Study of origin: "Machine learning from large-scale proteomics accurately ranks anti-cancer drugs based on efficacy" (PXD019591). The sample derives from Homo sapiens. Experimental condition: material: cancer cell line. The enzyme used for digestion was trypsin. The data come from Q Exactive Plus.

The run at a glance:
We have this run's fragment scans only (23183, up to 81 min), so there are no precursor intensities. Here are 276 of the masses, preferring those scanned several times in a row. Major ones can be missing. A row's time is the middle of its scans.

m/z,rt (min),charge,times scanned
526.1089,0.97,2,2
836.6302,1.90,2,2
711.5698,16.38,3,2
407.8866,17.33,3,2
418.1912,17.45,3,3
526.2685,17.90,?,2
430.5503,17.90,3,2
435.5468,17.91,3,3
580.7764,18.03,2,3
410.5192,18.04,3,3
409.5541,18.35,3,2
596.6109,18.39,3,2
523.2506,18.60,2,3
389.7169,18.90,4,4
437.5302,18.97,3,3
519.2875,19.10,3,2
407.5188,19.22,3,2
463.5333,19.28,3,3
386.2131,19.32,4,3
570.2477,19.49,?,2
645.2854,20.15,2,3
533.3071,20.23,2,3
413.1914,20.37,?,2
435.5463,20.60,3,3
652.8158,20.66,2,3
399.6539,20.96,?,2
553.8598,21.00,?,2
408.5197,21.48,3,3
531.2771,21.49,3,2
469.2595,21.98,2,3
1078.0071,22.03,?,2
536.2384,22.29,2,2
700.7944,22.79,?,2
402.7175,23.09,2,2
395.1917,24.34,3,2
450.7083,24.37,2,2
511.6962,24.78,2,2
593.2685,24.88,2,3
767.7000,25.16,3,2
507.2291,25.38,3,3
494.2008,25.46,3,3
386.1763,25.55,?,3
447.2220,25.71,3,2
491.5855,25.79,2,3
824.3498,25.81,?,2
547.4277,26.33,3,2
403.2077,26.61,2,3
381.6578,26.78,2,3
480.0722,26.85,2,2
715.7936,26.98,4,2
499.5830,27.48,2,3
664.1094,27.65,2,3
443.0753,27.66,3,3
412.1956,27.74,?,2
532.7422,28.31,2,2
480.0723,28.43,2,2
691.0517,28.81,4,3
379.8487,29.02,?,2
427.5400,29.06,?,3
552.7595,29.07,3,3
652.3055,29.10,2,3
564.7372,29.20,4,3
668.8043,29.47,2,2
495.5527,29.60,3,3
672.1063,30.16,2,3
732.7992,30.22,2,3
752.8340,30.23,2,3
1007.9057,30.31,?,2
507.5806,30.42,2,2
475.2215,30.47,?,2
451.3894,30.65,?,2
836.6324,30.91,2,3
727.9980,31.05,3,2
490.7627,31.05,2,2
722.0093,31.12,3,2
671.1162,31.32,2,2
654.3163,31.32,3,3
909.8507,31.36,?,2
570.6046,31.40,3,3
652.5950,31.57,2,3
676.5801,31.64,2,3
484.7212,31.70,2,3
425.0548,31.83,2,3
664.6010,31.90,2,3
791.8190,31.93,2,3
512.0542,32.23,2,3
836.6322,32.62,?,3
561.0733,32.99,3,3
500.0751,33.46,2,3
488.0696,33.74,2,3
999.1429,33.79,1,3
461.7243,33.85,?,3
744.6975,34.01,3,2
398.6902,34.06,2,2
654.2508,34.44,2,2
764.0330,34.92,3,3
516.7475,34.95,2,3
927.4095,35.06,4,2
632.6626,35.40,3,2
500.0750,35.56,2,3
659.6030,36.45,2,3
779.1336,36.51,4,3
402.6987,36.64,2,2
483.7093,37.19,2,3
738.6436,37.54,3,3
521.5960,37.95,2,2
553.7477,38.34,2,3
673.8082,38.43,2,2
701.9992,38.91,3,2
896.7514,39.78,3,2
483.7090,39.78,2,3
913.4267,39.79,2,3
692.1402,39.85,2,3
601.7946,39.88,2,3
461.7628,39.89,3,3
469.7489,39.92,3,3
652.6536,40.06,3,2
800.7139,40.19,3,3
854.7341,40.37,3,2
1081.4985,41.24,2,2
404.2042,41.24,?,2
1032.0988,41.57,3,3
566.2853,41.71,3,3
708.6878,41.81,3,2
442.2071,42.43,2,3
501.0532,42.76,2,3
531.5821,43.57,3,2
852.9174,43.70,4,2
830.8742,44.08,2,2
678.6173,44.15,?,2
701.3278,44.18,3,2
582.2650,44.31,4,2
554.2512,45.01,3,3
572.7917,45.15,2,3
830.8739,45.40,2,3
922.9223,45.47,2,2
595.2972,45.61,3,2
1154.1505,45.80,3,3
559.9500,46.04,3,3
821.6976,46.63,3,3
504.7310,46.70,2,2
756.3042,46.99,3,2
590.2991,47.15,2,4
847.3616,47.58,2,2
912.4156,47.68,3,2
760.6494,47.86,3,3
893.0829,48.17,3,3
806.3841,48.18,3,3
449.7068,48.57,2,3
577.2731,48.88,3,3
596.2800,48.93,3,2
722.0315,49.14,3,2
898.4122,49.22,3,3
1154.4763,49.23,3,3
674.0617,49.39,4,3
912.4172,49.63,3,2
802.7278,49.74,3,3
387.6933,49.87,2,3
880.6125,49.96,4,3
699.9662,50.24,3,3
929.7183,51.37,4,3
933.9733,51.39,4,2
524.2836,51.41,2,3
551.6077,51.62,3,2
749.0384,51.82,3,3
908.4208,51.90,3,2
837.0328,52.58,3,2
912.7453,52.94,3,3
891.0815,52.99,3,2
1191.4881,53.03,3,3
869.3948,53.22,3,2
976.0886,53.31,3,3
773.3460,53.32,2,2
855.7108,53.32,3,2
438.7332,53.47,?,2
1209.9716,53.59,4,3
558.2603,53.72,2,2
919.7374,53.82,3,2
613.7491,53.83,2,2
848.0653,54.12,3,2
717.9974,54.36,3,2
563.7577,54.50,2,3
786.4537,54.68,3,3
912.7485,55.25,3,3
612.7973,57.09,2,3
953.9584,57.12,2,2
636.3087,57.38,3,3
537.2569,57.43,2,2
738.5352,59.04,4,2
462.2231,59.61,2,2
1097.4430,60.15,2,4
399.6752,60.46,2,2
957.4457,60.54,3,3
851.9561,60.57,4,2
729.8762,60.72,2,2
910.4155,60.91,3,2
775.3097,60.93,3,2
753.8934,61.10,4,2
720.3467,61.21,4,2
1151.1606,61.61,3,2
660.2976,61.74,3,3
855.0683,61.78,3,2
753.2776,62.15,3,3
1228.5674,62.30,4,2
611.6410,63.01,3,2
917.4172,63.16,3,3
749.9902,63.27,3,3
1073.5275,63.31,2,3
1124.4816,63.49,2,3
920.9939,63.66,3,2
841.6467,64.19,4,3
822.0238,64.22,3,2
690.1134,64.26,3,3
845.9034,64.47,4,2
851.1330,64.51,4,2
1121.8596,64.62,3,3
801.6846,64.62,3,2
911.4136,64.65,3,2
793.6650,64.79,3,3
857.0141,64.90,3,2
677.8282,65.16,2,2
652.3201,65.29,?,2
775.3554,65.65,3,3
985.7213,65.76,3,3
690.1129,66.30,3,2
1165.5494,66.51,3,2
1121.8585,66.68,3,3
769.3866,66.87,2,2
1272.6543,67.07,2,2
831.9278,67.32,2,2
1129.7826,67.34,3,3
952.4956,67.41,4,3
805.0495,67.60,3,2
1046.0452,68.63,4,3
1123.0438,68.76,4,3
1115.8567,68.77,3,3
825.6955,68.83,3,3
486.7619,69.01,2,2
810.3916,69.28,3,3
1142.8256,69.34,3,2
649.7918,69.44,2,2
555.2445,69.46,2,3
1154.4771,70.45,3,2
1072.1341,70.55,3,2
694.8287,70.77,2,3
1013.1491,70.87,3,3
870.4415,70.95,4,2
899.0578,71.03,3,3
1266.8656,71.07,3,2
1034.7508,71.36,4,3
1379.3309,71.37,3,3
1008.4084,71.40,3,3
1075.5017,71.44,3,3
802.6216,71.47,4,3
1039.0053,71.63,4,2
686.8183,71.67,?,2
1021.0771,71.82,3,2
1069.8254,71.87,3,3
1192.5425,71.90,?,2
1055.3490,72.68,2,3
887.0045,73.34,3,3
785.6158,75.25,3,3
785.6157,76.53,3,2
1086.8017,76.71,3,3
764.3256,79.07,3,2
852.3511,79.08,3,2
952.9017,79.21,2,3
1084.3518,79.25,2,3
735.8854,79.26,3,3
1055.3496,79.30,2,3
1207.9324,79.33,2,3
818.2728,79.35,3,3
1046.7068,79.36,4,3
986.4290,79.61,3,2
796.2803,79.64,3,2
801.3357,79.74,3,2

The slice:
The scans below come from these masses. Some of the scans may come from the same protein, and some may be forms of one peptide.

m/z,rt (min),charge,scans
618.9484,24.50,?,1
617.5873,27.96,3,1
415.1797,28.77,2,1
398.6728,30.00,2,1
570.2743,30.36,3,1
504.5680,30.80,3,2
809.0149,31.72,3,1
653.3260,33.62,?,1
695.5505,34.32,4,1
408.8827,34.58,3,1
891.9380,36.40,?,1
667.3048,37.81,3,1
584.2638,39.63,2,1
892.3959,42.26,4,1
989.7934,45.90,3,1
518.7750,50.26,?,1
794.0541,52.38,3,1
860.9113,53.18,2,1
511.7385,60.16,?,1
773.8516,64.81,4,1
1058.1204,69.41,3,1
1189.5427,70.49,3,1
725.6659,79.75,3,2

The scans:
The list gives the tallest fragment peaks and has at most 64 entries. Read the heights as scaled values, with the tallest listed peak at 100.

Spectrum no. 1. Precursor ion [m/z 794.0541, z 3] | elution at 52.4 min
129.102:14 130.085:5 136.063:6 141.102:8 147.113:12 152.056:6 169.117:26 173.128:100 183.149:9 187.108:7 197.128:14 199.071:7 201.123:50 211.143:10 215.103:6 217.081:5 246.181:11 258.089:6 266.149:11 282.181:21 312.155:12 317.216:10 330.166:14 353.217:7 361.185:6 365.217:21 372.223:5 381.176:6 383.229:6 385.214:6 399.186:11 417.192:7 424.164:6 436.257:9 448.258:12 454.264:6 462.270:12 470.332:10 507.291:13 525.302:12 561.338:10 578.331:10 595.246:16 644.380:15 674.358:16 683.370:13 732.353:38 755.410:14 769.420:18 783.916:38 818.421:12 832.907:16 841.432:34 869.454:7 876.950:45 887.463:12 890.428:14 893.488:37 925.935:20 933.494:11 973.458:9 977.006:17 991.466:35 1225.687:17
Annotated peaks:
y1-H2O	129.10
y1-NH3	130.09
y1	147.11
a2	173.13
internal PI-CO	183.15
internal PV	197.13
internal ES-H2O	199.07
b2	201.12
internal PI	211.14
internal ES	217.08
y2	246.18
b3-H2O	312.16
y3	317.22
b3	330.17
b4-H2O	399.19
b4	417.19
y4	448.26
internal PIKD	454.26
y6	644.38
y7-NH3	755.41
y16-H3PO4^2	783.92
y16^2	832.91
y17-H3PO4^2	841.43
y8-H2O	869.45
y18-H3PO4^2	876.95
y8	887.46
y17^2	890.43
y18^2	925.94
y19-H3PO4^2	933.49
y20-H3PO4^2	977.01
y11	1225.69
Potential peptides: {"SLESLADGGSAS[+79.9663]PIKDQPVMAVK": "90%", "SLESLADGGS[+79.9663]ASPIKDQPVMAVK": "10%"}
Positional isomers that this scan does not fully resolve.

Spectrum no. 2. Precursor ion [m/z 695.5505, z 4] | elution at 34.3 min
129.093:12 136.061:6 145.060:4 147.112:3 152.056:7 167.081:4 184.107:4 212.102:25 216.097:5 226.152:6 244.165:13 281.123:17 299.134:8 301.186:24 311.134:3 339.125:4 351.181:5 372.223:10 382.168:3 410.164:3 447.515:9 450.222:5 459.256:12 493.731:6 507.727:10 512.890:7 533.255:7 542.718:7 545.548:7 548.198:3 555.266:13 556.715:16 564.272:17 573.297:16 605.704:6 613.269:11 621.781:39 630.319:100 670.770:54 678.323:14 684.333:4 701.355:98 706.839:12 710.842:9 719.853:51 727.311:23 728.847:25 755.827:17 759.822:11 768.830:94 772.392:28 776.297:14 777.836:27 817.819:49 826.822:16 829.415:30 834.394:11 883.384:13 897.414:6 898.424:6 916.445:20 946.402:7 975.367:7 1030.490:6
Annotated peaks:
internal SG	145.06
y1	147.11
internal PN-CO	184.11
internal PN	212.10
internal SGA	216.10
y2	244.17
internal PNS-H2O	281.12
internal PNS	299.13
y3	301.19
y8^2	351.18
y4	372.22
b4-H3PO4	450.22
y5	459.26
b4	548.20
y13-H2O^2	555.27
b10-H3PO4^2	556.72
y13^2	564.27
y6	573.30
b10^2	605.70
y7	630.32
b12-H3PO4^2	670.77
y8-NH3	684.33
y8	701.36
y16-H2O^2	719.85
b13-H3PO4^2	727.31
y16^2	728.85
y9	772.39
b13^2	776.30
b14-H3PO4^2	777.84
b14-H2O^2	817.82
b14^2	826.82
y10	829.42
b16-H3PO4^2	883.38
y11	916.45
b9-H3PO4	975.37
y12	1030.49
Potential peptides: {"SRS[+79.9663]HTS[+79.9663]EGAHLDITPNSGAAGNSAGPK": "35%", "S[+79.9663]RSHTS[+79.9663]EGAHLDITPNSGAAGNSAGPK": "25%", "SRS[+79.9663]HT[+79.9663]SEGAHLDITPNSGAAGNSAGPK": "20%", "S[+79.9663]RSHT[+79.9663]SEGAHLDITPNSGAAGNSAGPK": "15%"}
Positional isomers that this scan does not fully resolve.

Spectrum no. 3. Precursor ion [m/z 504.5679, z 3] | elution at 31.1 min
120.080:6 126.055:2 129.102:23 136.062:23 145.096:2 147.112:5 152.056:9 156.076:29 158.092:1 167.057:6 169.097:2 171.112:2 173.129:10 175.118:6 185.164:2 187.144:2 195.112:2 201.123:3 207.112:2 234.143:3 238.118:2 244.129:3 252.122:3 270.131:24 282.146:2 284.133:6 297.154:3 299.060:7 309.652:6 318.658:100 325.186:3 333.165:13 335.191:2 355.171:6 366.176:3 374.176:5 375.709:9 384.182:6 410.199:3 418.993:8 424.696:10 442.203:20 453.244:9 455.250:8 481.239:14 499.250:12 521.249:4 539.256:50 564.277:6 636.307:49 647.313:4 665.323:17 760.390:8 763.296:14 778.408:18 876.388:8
Annotated peaks:
y1	156.08
a2	171.11
internal PP	195.11
internal KD	244.13
y6^2	270.13
internal PPS	282.15
y3	284.13
y7-H2O^2	309.65
y7^2	318.66
b7-H3PO4^2	333.17
y4	355.17
internal PPSAG	410.20
y5	442.20
internal PPSAGA	481.24
y6-H2O	521.25
y6	539.26
y7	636.31
b7-H3PO4	665.32
b7	763.30
b8-H3PO4	778.41
b8	876.39
Potential peptides: {"TPKDS[+79.9663]PGIPPSAGAH": "80%", "T[+79.9663]PKDSPGIPPSAGAH": "20%"}
Positional isomers that this scan does not fully resolve.

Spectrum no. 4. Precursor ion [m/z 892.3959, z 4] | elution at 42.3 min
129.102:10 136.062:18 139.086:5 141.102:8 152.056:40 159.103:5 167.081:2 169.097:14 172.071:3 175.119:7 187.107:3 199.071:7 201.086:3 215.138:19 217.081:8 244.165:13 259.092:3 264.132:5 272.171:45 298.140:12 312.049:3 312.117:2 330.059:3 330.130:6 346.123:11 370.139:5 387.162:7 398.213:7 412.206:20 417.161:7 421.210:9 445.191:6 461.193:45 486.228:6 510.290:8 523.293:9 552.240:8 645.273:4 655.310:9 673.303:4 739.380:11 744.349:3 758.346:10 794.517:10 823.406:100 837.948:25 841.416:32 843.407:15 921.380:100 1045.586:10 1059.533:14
Annotated peaks:
b2-H2O	169.10
internal NG	172.07
y1	175.12
b2	187.11
internal SE-H2O	199.07
internal EA	201.09
internal SE	217.08
internal EE	259.09
y2	272.17
b3-H2O	298.14
internal EEA-H2O	312.12
internal EEA	330.13
internal SEE	346.12
internal SQNG	387.16
y4-H3PO4	398.21
y8-H3PO4^2	412.21
internal SEEA	417.16
b4	445.19
y8^2	461.19
b6	645.27
y6-H3PO4	655.31
y8-H3PO4	823.41
y8	921.38
Potential peptides: {"VSEEAESQQQWDTSKGEQVSQNGLPAEQGS[+79.9663]PR": "90%"}

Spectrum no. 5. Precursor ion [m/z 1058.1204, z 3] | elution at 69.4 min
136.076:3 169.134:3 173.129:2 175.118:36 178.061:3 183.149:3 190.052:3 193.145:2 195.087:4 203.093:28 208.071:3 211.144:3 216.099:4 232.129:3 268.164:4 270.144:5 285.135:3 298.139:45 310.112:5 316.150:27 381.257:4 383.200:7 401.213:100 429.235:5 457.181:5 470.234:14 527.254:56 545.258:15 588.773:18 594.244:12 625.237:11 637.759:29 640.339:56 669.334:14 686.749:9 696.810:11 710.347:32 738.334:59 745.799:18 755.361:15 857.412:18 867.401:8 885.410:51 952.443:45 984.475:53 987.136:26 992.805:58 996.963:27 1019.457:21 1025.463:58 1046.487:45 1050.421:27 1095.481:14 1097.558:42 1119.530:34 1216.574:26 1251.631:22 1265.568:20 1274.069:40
Annotated peaks:
y1	175.12
internal GH	195.09
internal HF	285.14
b3-H2O	298.14
internal DGH	310.11
b3	316.15
y3-H2O	383.20
y3	401.21
b4	429.24
internal DGHF	457.18
y4-H3PO4	470.23
y5-H3PO4	527.25
y10-H3PO4^2	594.24
y5	625.24
y11-H3PO4^2	637.76
y6-H3PO4	640.34
y11^2	686.75
a7	710.35
b7	738.33
y13-H3PO4^2	745.80
y7-H3PO4	755.36
a8	857.41
b8-H2O	867.40
b8	885.41
b9	984.48
parent-H3PO4^3	1025.46
y9-H3PO4	1050.42
y20-H3PO4^2	1095.48
b10	1097.56
b12-H2O	1251.63
b23-H2O^2	1265.57
Potential peptides: {"DSLLDGHFVLATLSDTDSHS[+79.9663]QDLGS[+79.9663]PER": "98%"}

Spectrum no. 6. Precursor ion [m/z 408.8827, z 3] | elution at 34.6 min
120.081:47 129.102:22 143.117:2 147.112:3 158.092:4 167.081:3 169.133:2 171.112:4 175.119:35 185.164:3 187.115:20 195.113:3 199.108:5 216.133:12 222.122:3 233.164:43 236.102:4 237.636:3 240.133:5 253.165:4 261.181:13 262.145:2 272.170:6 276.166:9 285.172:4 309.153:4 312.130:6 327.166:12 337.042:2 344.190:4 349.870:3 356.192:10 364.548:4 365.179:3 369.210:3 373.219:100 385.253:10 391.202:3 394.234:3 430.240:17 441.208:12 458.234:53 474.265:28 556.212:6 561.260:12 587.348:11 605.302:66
Annotated peaks:
b2-H2O^2	120.08
y1-NH3	158.09
internal TP-CO	171.11
y1	175.12
y3^2	187.12
internal TP	199.11
internal KS	216.13
y4^2	237.64
b2-NH3	240.13
y2	276.17
y5-H2O^2	285.17
b3-NH3	327.17
b3	344.19
y3-NH3	356.19
y3	373.22
y4	474.27
y5	587.35
Potential peptides: {"QKSLT[+79.9663]LTPTR": "98%"}

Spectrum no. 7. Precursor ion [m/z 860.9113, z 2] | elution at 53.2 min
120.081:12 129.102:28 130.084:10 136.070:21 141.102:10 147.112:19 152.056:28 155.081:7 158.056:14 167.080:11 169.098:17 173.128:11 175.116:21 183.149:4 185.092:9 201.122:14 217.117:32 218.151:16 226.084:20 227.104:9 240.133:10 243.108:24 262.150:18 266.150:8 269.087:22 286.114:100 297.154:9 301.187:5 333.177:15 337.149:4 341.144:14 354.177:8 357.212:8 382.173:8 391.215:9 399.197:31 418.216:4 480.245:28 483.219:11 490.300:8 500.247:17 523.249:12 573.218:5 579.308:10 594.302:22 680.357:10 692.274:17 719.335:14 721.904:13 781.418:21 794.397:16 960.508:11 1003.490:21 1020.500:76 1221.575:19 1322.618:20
Annotated peaks: -
Potential peptides: unassigned

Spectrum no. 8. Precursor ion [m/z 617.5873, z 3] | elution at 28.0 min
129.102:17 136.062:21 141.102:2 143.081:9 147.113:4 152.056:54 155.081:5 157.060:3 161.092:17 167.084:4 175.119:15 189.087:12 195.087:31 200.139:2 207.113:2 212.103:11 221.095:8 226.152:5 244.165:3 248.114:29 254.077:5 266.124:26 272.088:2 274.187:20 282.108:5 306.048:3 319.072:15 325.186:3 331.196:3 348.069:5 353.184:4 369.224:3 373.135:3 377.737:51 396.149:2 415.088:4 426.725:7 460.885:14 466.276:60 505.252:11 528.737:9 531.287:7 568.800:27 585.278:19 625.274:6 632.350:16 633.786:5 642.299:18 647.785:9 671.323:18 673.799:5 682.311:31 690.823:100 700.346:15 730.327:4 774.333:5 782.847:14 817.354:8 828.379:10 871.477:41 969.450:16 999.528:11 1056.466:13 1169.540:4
Annotated peaks:
a2	161.09
y1	175.12
b2	189.09
y2	274.19
internal PNL	325.19
b4-H3PO4	373.14
y8^2	528.74
y4	531.29
y9^2	585.28
y10-NH3^2	633.79
y10^2	642.30
y11-NH3^2	682.31
y11^2	690.82
y13-H3PO4^2	782.85
y6	828.38
y8	1056.47
y9	1169.54
Potential peptides: {"TSS[+79.9663]DPNLNNHC[+57.0215]QEVR": "98%"}

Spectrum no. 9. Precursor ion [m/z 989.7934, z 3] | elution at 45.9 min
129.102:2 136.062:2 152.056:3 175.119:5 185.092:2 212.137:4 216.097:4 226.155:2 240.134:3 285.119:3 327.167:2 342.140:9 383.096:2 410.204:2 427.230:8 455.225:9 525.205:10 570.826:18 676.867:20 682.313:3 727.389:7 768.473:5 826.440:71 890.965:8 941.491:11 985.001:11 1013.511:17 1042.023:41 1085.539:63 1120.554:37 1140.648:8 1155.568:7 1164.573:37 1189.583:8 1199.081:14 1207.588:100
Annotated peaks:
y1	175.12
b2	216.10
b3-H2O	285.12
b4-H2O	342.14
b5-H2O	455.23
y10^2	570.83
y12^2	676.87
internal PDSERP	682.31
y13^2	727.39
y7	768.47
y15^2	826.44
y16^2	890.97
y17^2	941.49
y18^2	985.00
y19^2	1013.51
y20^2	1042.02
y21^2	1085.54
y10	1140.65
y23-H2O^2	1155.57
y23^2	1164.57
y24-H3PO4^2	1199.08
Potential peptides: {"TNSGIS[+79.9663]SASGGSTEPTTPDSERPAQALLR": "40%", "TNS[+79.9663]GISSASGGSTEPTTPDSERPAQALLR": "30%", "TNSGISS[+79.9663]ASGGSTEPTTPDSERPAQALLR": "25%"}
Positional isomers that this scan does not fully resolve.

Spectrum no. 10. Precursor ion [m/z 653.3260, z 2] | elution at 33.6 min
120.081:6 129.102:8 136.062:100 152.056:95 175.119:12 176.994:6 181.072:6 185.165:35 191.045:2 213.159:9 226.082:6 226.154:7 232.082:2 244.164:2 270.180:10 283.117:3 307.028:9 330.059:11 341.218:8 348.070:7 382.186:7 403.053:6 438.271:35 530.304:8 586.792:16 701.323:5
Annotated peaks:
y1-H2O	129.10
a2	185.17
b2	213.16
y2-H2O	226.15
y2	244.16
b3	270.18
b4	341.22
y4	438.27
Potential peptides: {"LVGATATSS[+79.9663]PPPK": "40%", "LVGAT[+79.9663]ATSSPPPK": "25%", "LVGATAT[+79.9663]SSPPPK": "15%", "LVGATATS[+79.9663]SPPPK": "10%"}
Positional isomers that this scan does not fully resolve.

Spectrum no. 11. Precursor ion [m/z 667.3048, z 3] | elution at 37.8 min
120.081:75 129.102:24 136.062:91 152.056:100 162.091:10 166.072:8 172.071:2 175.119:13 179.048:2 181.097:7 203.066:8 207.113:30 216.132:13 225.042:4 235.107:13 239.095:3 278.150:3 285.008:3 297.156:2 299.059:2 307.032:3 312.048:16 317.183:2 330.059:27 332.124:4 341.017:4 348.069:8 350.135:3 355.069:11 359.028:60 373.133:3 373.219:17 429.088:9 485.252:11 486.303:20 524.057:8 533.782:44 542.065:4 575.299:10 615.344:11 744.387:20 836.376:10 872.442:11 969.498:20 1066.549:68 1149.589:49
Annotated peaks:
imm(F)	120.08
y1	175.12
internal SD	203.07
a2	207.11
internal SK	216.13
b2	235.11
internal TSK	317.18
b3-H2O	332.12
b3	350.14
y3	373.22
y8^2	485.25
y4	486.30
y9^2	533.78
y10-H3PO4^2	575.30
y5	615.34
y6	744.39
b8-H3PO4	836.38
y7	872.44
y8	969.50
y9	1066.55
y10-H3PO4	1149.59
Potential peptides: {"FSDSTSKT[+79.9663]PPQEELPTR": "80%", "FSDSTS[+79.9663]KTPPQEELPTR": "5%", "FSDS[+79.9663]TSKTPPQEELPTR": "5%"}
Positional isomers that this scan does not fully resolve.

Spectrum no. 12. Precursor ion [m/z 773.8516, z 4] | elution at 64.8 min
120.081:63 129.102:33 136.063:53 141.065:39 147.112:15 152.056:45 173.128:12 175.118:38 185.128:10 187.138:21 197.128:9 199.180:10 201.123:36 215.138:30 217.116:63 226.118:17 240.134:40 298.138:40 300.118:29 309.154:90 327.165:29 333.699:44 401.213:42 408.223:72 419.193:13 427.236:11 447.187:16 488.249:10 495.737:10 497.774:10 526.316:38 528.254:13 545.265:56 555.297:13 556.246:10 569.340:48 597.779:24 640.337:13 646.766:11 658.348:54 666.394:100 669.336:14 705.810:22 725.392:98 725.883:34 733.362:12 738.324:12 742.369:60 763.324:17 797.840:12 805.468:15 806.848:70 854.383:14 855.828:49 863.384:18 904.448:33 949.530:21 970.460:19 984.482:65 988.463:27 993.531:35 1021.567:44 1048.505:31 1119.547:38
Relative to scan 5, this peptide measures about 79.96 Da lighter. Recurring here: that scan's b9, y1 and y3. Moved by the same mass, divided by the ion's charge: scan 5's y5 to 545.27, y11^2 to 646.77.
Annotated peaks:
imm(F)	120.08
y1	175.12
b3-H2O	298.14
y3	401.21
y4	488.25
y5	545.27
y11-H3PO4^2	597.78
y6-H2O	640.34
y11^2	646.77
y6	658.35
y13-H3PO4^2	705.81
y14-H3PO4^2	763.32
y15-H3PO4^2	806.85
y15^2	855.83
y16-H3PO4^2	863.38
y9-H2O	970.46
b9	984.48
y9	988.46
Potential peptides: {"DSLLDGHFVLATLSDTDS[+79.9663]HSQDLGSPER": "60%", "DSLLDGHFVLATLSDTDSHS[+79.9663]QDLGSPER": "30%"}
Positional isomers that this scan does not fully resolve.

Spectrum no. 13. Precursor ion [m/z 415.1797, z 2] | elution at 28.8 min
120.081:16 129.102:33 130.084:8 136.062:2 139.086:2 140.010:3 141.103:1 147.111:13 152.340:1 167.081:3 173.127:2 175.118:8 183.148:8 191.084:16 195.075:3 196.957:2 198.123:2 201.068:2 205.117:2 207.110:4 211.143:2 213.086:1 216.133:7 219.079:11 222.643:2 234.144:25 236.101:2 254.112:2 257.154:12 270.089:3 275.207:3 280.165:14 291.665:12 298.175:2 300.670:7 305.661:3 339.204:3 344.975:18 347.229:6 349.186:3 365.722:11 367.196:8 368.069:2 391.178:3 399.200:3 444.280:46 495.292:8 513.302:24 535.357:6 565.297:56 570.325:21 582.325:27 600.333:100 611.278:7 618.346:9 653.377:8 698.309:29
Annotated peaks:
y1-H2O	129.10
y1-NH3	130.08
y1	147.11
internal PL-CO	183.15
a2	191.08
b2-H2O	201.07
internal PL	211.14
y2-H2O	216.13
b2	219.08
y4^2	222.64
y2	234.14
y5-H3PO4^2	257.15
internal PLS-H2O	280.17
internal PLS	298.18
y6-H3PO4^2	300.67
y3	347.23
b3-H2O	368.07
y4	444.28
y5-H3PO4	513.30
y6-H3PO4	600.33
y5	611.28
y6	698.31
Potential peptides: {"MSS[+79.9663]PLSK": "90%", "MSS[+79.9663]PISK": "10%"}
The I/L forms fit the peaks equally well.

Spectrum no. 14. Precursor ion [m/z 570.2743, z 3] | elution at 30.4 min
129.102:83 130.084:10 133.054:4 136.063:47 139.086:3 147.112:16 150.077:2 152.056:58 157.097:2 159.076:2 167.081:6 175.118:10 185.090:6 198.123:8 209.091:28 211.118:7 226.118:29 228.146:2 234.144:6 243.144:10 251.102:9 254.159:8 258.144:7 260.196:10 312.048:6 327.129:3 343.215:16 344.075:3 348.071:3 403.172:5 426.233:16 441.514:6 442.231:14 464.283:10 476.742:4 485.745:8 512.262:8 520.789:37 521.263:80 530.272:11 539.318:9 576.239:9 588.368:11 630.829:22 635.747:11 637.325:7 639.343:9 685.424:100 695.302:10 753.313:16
Annotated peaks:
y1-H2O	129.10
y1-NH3	130.08
y1	147.11
b2-NH3	226.12
b2	243.14
y2	260.20
internal PDN	327.13
y6^2	343.22
b3	403.17
internal PSLQ	426.23
y8^2	464.28
internal PSLQI	539.32
y5	588.37
y6	685.42
Potential peptides: {"NKC[+57.0215]S[+79.9663]PDNKPSLQIK": "99%"}

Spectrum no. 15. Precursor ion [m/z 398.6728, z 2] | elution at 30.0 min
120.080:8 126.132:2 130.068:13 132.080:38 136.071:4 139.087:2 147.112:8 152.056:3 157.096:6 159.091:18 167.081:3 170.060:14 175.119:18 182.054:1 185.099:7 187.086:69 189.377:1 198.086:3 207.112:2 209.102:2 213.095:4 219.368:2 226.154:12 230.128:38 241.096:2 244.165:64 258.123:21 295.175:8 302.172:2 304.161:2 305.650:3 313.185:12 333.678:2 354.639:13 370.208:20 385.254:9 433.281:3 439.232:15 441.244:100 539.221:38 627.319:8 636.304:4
Annotated peaks:
y1	147.11
imm(W)	159.09
y2-H2O	226.15
a2	230.13
y2	244.17
b2	258.12
y3-H3PO4	313.19
y6-NH3^2	354.64
y4-H3PO4	370.21
y5-H3PO4	441.24
y5	539.22
y6-H3PO4	627.32
Potential peptides: {"AWAGS[+79.9663]PK": "99%"}

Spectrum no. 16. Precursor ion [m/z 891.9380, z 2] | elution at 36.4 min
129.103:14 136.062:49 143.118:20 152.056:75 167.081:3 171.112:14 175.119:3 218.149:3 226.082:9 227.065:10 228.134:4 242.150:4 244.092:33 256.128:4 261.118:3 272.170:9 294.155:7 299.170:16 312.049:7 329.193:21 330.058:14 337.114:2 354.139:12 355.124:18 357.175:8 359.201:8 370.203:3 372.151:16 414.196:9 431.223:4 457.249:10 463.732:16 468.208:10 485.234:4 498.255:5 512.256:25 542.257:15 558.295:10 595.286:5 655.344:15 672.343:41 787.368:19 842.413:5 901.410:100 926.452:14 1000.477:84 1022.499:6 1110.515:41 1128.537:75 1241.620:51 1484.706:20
Annotated peaks:
a2	143.12
b2	171.11
y1	175.12
internal VQ	228.13
internal QL	242.15
internal QD	244.09
y2	272.17
b3	299.17
y3	329.19
internal DQL	357.18
internal QDQ	372.15
b4	414.20
y4	457.25
internal QDQL	485.23
b5	542.26
y5	558.30
b6	655.34
y6	672.34
y7	787.37
y8	901.41
y9	1000.48
y10-H2O	1110.52
y10	1128.54
y11	1241.62
y13	1484.71
Potential peptides: {"AVQDQLQVNDNTQGPR": "99%"}

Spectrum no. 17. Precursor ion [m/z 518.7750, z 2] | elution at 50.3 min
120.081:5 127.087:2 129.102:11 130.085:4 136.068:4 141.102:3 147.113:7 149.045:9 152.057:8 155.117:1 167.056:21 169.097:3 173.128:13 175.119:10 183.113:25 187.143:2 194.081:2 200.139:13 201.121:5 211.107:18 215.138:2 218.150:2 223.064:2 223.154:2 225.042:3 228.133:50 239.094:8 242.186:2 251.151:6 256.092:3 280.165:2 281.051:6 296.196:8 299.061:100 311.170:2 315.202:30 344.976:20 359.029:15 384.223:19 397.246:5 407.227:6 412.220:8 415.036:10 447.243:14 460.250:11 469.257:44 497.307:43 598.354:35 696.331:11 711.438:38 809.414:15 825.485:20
Annotated peaks:
y1-H2O	129.10
y1-NH3	130.09
internal PA-CO	141.10
y1	147.11
internal PA	169.10
internal LT-CO	187.14
a2	200.14
y2-NH3	201.12
b2-NH3	211.11
internal LT	215.14
y2	218.15
b2	228.13
y3	315.20
y4-H3PO4	384.22
y5-H3PO4	497.31
y6-H3PO4	598.35
y6	696.33
y7-H3PO4	711.44
y7	809.41
y8-H3PO4	825.49
Potential peptides: {"LNLTLS[+79.9663]PAK": "99%"}

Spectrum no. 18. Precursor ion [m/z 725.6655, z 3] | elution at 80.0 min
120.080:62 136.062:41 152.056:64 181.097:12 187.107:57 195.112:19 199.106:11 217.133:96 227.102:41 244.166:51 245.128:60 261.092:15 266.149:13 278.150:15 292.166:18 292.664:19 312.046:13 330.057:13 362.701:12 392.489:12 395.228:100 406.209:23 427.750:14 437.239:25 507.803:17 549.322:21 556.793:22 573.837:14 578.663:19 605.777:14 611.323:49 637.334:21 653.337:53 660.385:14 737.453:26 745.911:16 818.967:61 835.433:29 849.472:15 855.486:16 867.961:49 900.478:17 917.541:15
Annotated peaks:
imm(F)	120.08
a2	217.13
y2	244.17
b2	245.13
internal PPEI	437.24
y10-H3PO4^2	556.79
y10^2	605.78
y5	637.33
y7-H3PO4	737.45
y7	835.43
Potential peptides: {"FPPEITVT[+79.9663]PPT[+79.9663]PTLLS[+79.9663]PK": "60%", "FPPEIT[+79.9663]VTPPT[+79.9663]PTLLS[+79.9663]PK": "15%"}
Positional isomers that this scan does not fully resolve.

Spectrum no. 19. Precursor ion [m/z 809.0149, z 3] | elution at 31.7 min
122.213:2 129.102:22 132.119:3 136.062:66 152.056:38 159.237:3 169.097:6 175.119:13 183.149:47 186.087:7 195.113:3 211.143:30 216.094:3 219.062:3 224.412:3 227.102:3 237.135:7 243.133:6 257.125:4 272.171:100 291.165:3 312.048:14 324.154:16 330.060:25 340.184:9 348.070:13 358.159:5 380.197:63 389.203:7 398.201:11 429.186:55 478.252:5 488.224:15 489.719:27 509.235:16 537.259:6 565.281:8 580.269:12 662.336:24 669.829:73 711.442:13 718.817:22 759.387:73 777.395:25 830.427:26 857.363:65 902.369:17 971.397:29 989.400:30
Annotated peaks: -
Potential peptides: unassigned

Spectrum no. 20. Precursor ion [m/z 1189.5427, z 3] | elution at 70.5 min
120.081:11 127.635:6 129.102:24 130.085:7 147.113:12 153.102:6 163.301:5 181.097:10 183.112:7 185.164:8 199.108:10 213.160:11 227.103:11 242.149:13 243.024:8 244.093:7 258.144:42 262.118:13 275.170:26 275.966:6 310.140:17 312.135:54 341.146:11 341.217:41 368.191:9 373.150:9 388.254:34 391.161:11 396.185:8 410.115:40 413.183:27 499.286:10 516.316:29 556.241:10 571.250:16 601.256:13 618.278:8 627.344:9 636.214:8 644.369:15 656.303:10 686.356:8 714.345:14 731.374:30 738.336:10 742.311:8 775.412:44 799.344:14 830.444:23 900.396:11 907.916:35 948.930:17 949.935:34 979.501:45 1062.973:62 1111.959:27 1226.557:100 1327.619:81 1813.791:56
Annotated peaks:
imm(F)	120.08
y1-H2O	129.10
y1-NH3	130.09
y1	147.11
internal TP-H2O	181.10
a2	185.16
internal TP	199.11
b2	213.16
internal PE	227.10
internal LQ	242.15
internal NE	244.09
y2-NH3	258.14
internal FN	262.12
y2	275.17
internal PEN	341.15
b3	341.22
internal FNE-H2O	373.15
y3	388.25
internal FNE	391.16
internal T[+79.9663]PM	410.12
y4-NH3	499.29
y4	516.32
internal PMTPE	556.24
y5-NH3	627.34
y5	644.37
b6-NH3	714.35
b6	731.37
y6	775.41
b7	830.44
y15^2	907.92
y16-NH3^2	949.94
y8	979.50
y10	1226.56
y11	1327.62
Potential peptides: {"VLQFNEVGANAVT[+79.9663]PMTPENFTSC[+57.0215]GFMQQIQK": "55%", "VLQFNEVGANAVTPMT[+79.9663]PENFTSC[+57.0215]GFMQQIQK": "30%"}
Positional isomers that this scan does not fully resolve.

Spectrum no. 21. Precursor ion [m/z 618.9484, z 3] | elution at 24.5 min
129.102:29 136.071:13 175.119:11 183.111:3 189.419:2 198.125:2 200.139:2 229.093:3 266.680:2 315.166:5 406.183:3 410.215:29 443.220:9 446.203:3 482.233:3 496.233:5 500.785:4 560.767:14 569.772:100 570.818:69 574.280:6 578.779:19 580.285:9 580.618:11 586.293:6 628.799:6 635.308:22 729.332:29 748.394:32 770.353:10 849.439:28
Annotated peaks:
y1	175.12
b2-NH3	183.11
b2	200.14
b3	315.17
parent-H3PO4^3	586.29
y12-H3PO4^2	628.80
y6	635.31
y7	748.39
y8	849.44
Potential peptides: {"KADSVSS[+79.9663]NHTLSSNATR": "40%", "KADSVS[+79.9663]SNHTLSSNATR": "40%", "KADS[+79.9663]VSSNHTLSSNATR": "5%"}
Positional isomers that this scan does not fully resolve.

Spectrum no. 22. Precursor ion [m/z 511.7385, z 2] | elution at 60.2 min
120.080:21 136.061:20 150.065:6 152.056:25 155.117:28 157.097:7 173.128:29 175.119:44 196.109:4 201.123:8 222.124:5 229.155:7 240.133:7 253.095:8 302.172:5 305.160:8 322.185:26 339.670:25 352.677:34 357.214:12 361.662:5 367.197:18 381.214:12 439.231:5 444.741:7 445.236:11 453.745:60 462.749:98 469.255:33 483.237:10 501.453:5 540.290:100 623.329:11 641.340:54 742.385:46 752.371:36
Annotated peaks:
imm(F)	120.08
y1	175.12
a2	253.10
y2-NH3	305.16
y2	322.19
parent-H3PO4^2	462.75
y3	469.26
y4	540.29
y5-H2O	623.33
y5	641.34
y6	742.39
Potential peptides: {"S[+79.9663]LTTAFFR": "99%"}

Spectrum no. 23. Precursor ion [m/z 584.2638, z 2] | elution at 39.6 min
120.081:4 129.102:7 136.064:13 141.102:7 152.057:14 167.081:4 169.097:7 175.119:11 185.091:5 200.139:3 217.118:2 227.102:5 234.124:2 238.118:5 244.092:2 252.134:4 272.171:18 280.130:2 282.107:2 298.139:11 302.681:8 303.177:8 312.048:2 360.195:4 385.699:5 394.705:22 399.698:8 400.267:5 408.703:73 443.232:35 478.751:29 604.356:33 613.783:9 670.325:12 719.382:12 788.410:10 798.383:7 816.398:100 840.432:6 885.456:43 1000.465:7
Annotated peaks:
imm(F)	120.08
internal AP-CO	141.10
b2-H2O	167.08
internal AP	169.10
y1	175.12
b2	185.09
y2	272.17
y5^2	302.68
y6^2	360.20
y7-H3PO4^2	394.71
y3	400.27
y8-H3PO4^2	443.23
y9-H3PO4^2	478.75
y5	604.36
y6	719.38
y7-H3PO4	788.41
b8-H3PO4	798.38
y8-H3PO4	885.46
Potential peptides: {"[+42.0106]-AAPS[+79.9663]DGFKPR": "99%"}

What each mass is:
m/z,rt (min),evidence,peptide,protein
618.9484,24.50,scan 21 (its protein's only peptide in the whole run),KADSVSS[+79.9663]NHTLSSNATR (site uncertain),NTSR1 (rests on one peptide)
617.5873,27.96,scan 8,TSS[+79.9663]DPNLNNHC[+57.0215]QEVR,MTMR4
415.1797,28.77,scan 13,MSS[+79.9663]PLSK,RPL26L1 (or a close relative)
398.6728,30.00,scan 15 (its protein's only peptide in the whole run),AWAGS[+79.9663]PK,PHGDH (rests on one peptide)
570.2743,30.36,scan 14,NKC[+57.0215]S[+79.9663]PDNKPSLQIK,RBBP8
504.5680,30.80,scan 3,TPKDS[+79.9663]PGIPPSAGAH (site uncertain),RPS6KA1
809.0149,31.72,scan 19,unknown,-
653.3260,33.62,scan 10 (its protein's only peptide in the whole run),LVGATATSS[+79.9663]PPPK (site uncertain),FYTTD1 (rests on one peptide)
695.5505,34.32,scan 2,SRS[+79.9663]HTS[+79.9663]EGAHLDITPNSGAAGNSAGPK (site uncertain),NDRG1
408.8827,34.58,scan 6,QKSLT[+79.9663]LTPTR,CCDC88A
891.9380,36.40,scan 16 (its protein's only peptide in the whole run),AVQDQLQVNDNTQGPR,SYNE3 (rests on one peptide)
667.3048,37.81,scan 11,FSDSTSKT[+79.9663]PPQEELPTR (site uncertain),RBBP8
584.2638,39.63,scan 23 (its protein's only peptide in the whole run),[+42.0106]-AAPS[+79.9663]DGFKPR,EMG1 (rests on one peptide)
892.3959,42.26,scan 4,VSEEAESQQQWDTSKGEQVSQNGLPAEQGS[+79.9663]PR,SPTBN1
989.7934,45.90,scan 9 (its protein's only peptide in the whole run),TNSGIS[+79.9663]SASGGSTEPTTPDSERPAQALLR (site uncertain),RALGAPB (rests on one peptide)
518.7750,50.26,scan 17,LNLTLS[+79.9663]PAK,CASP8AP2
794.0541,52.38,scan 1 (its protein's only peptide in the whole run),SLESLADGGSAS[+79.9663]PIKDQPVMAVK (site uncertain),FANCE (rests on one peptide)
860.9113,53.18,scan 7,unknown,-
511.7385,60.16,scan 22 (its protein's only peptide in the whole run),S[+79.9663]LTTAFFR,RAB27A (or a close relative) (rests on one peptide)
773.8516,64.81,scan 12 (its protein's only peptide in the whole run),DSLLDGHFVLATLSDTDS[+79.9663]HSQDLGSPER (site uncertain),RAD9A (rests on one peptide)
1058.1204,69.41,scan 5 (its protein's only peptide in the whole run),DSLLDGHFVLATLSDTDSHS[+79.9663]QDLGS[+79.9663]PER,RAD9A (rests on one peptide)
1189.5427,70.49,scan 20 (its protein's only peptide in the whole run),VLQFNEVGANAVT[+79.9663]PMTPENFTSC[+57.0215]GFMQQIQK (site uncertain),SERPINB2 (rests on one peptide)
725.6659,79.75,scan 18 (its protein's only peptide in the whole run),FPPEITVT[+79.9663]PPT[+79.9663]PTLLS[+79.9663]PK (uncertain),"CABIN1, if the peptide is right (rests on one peptide)"

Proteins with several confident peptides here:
- Scans 11 and 14: 2 peptides of DNA endonuclease RBBP8 (RBBP8, Q99708). These scans cover residues 308-324 and 565-578 of its 897 residues.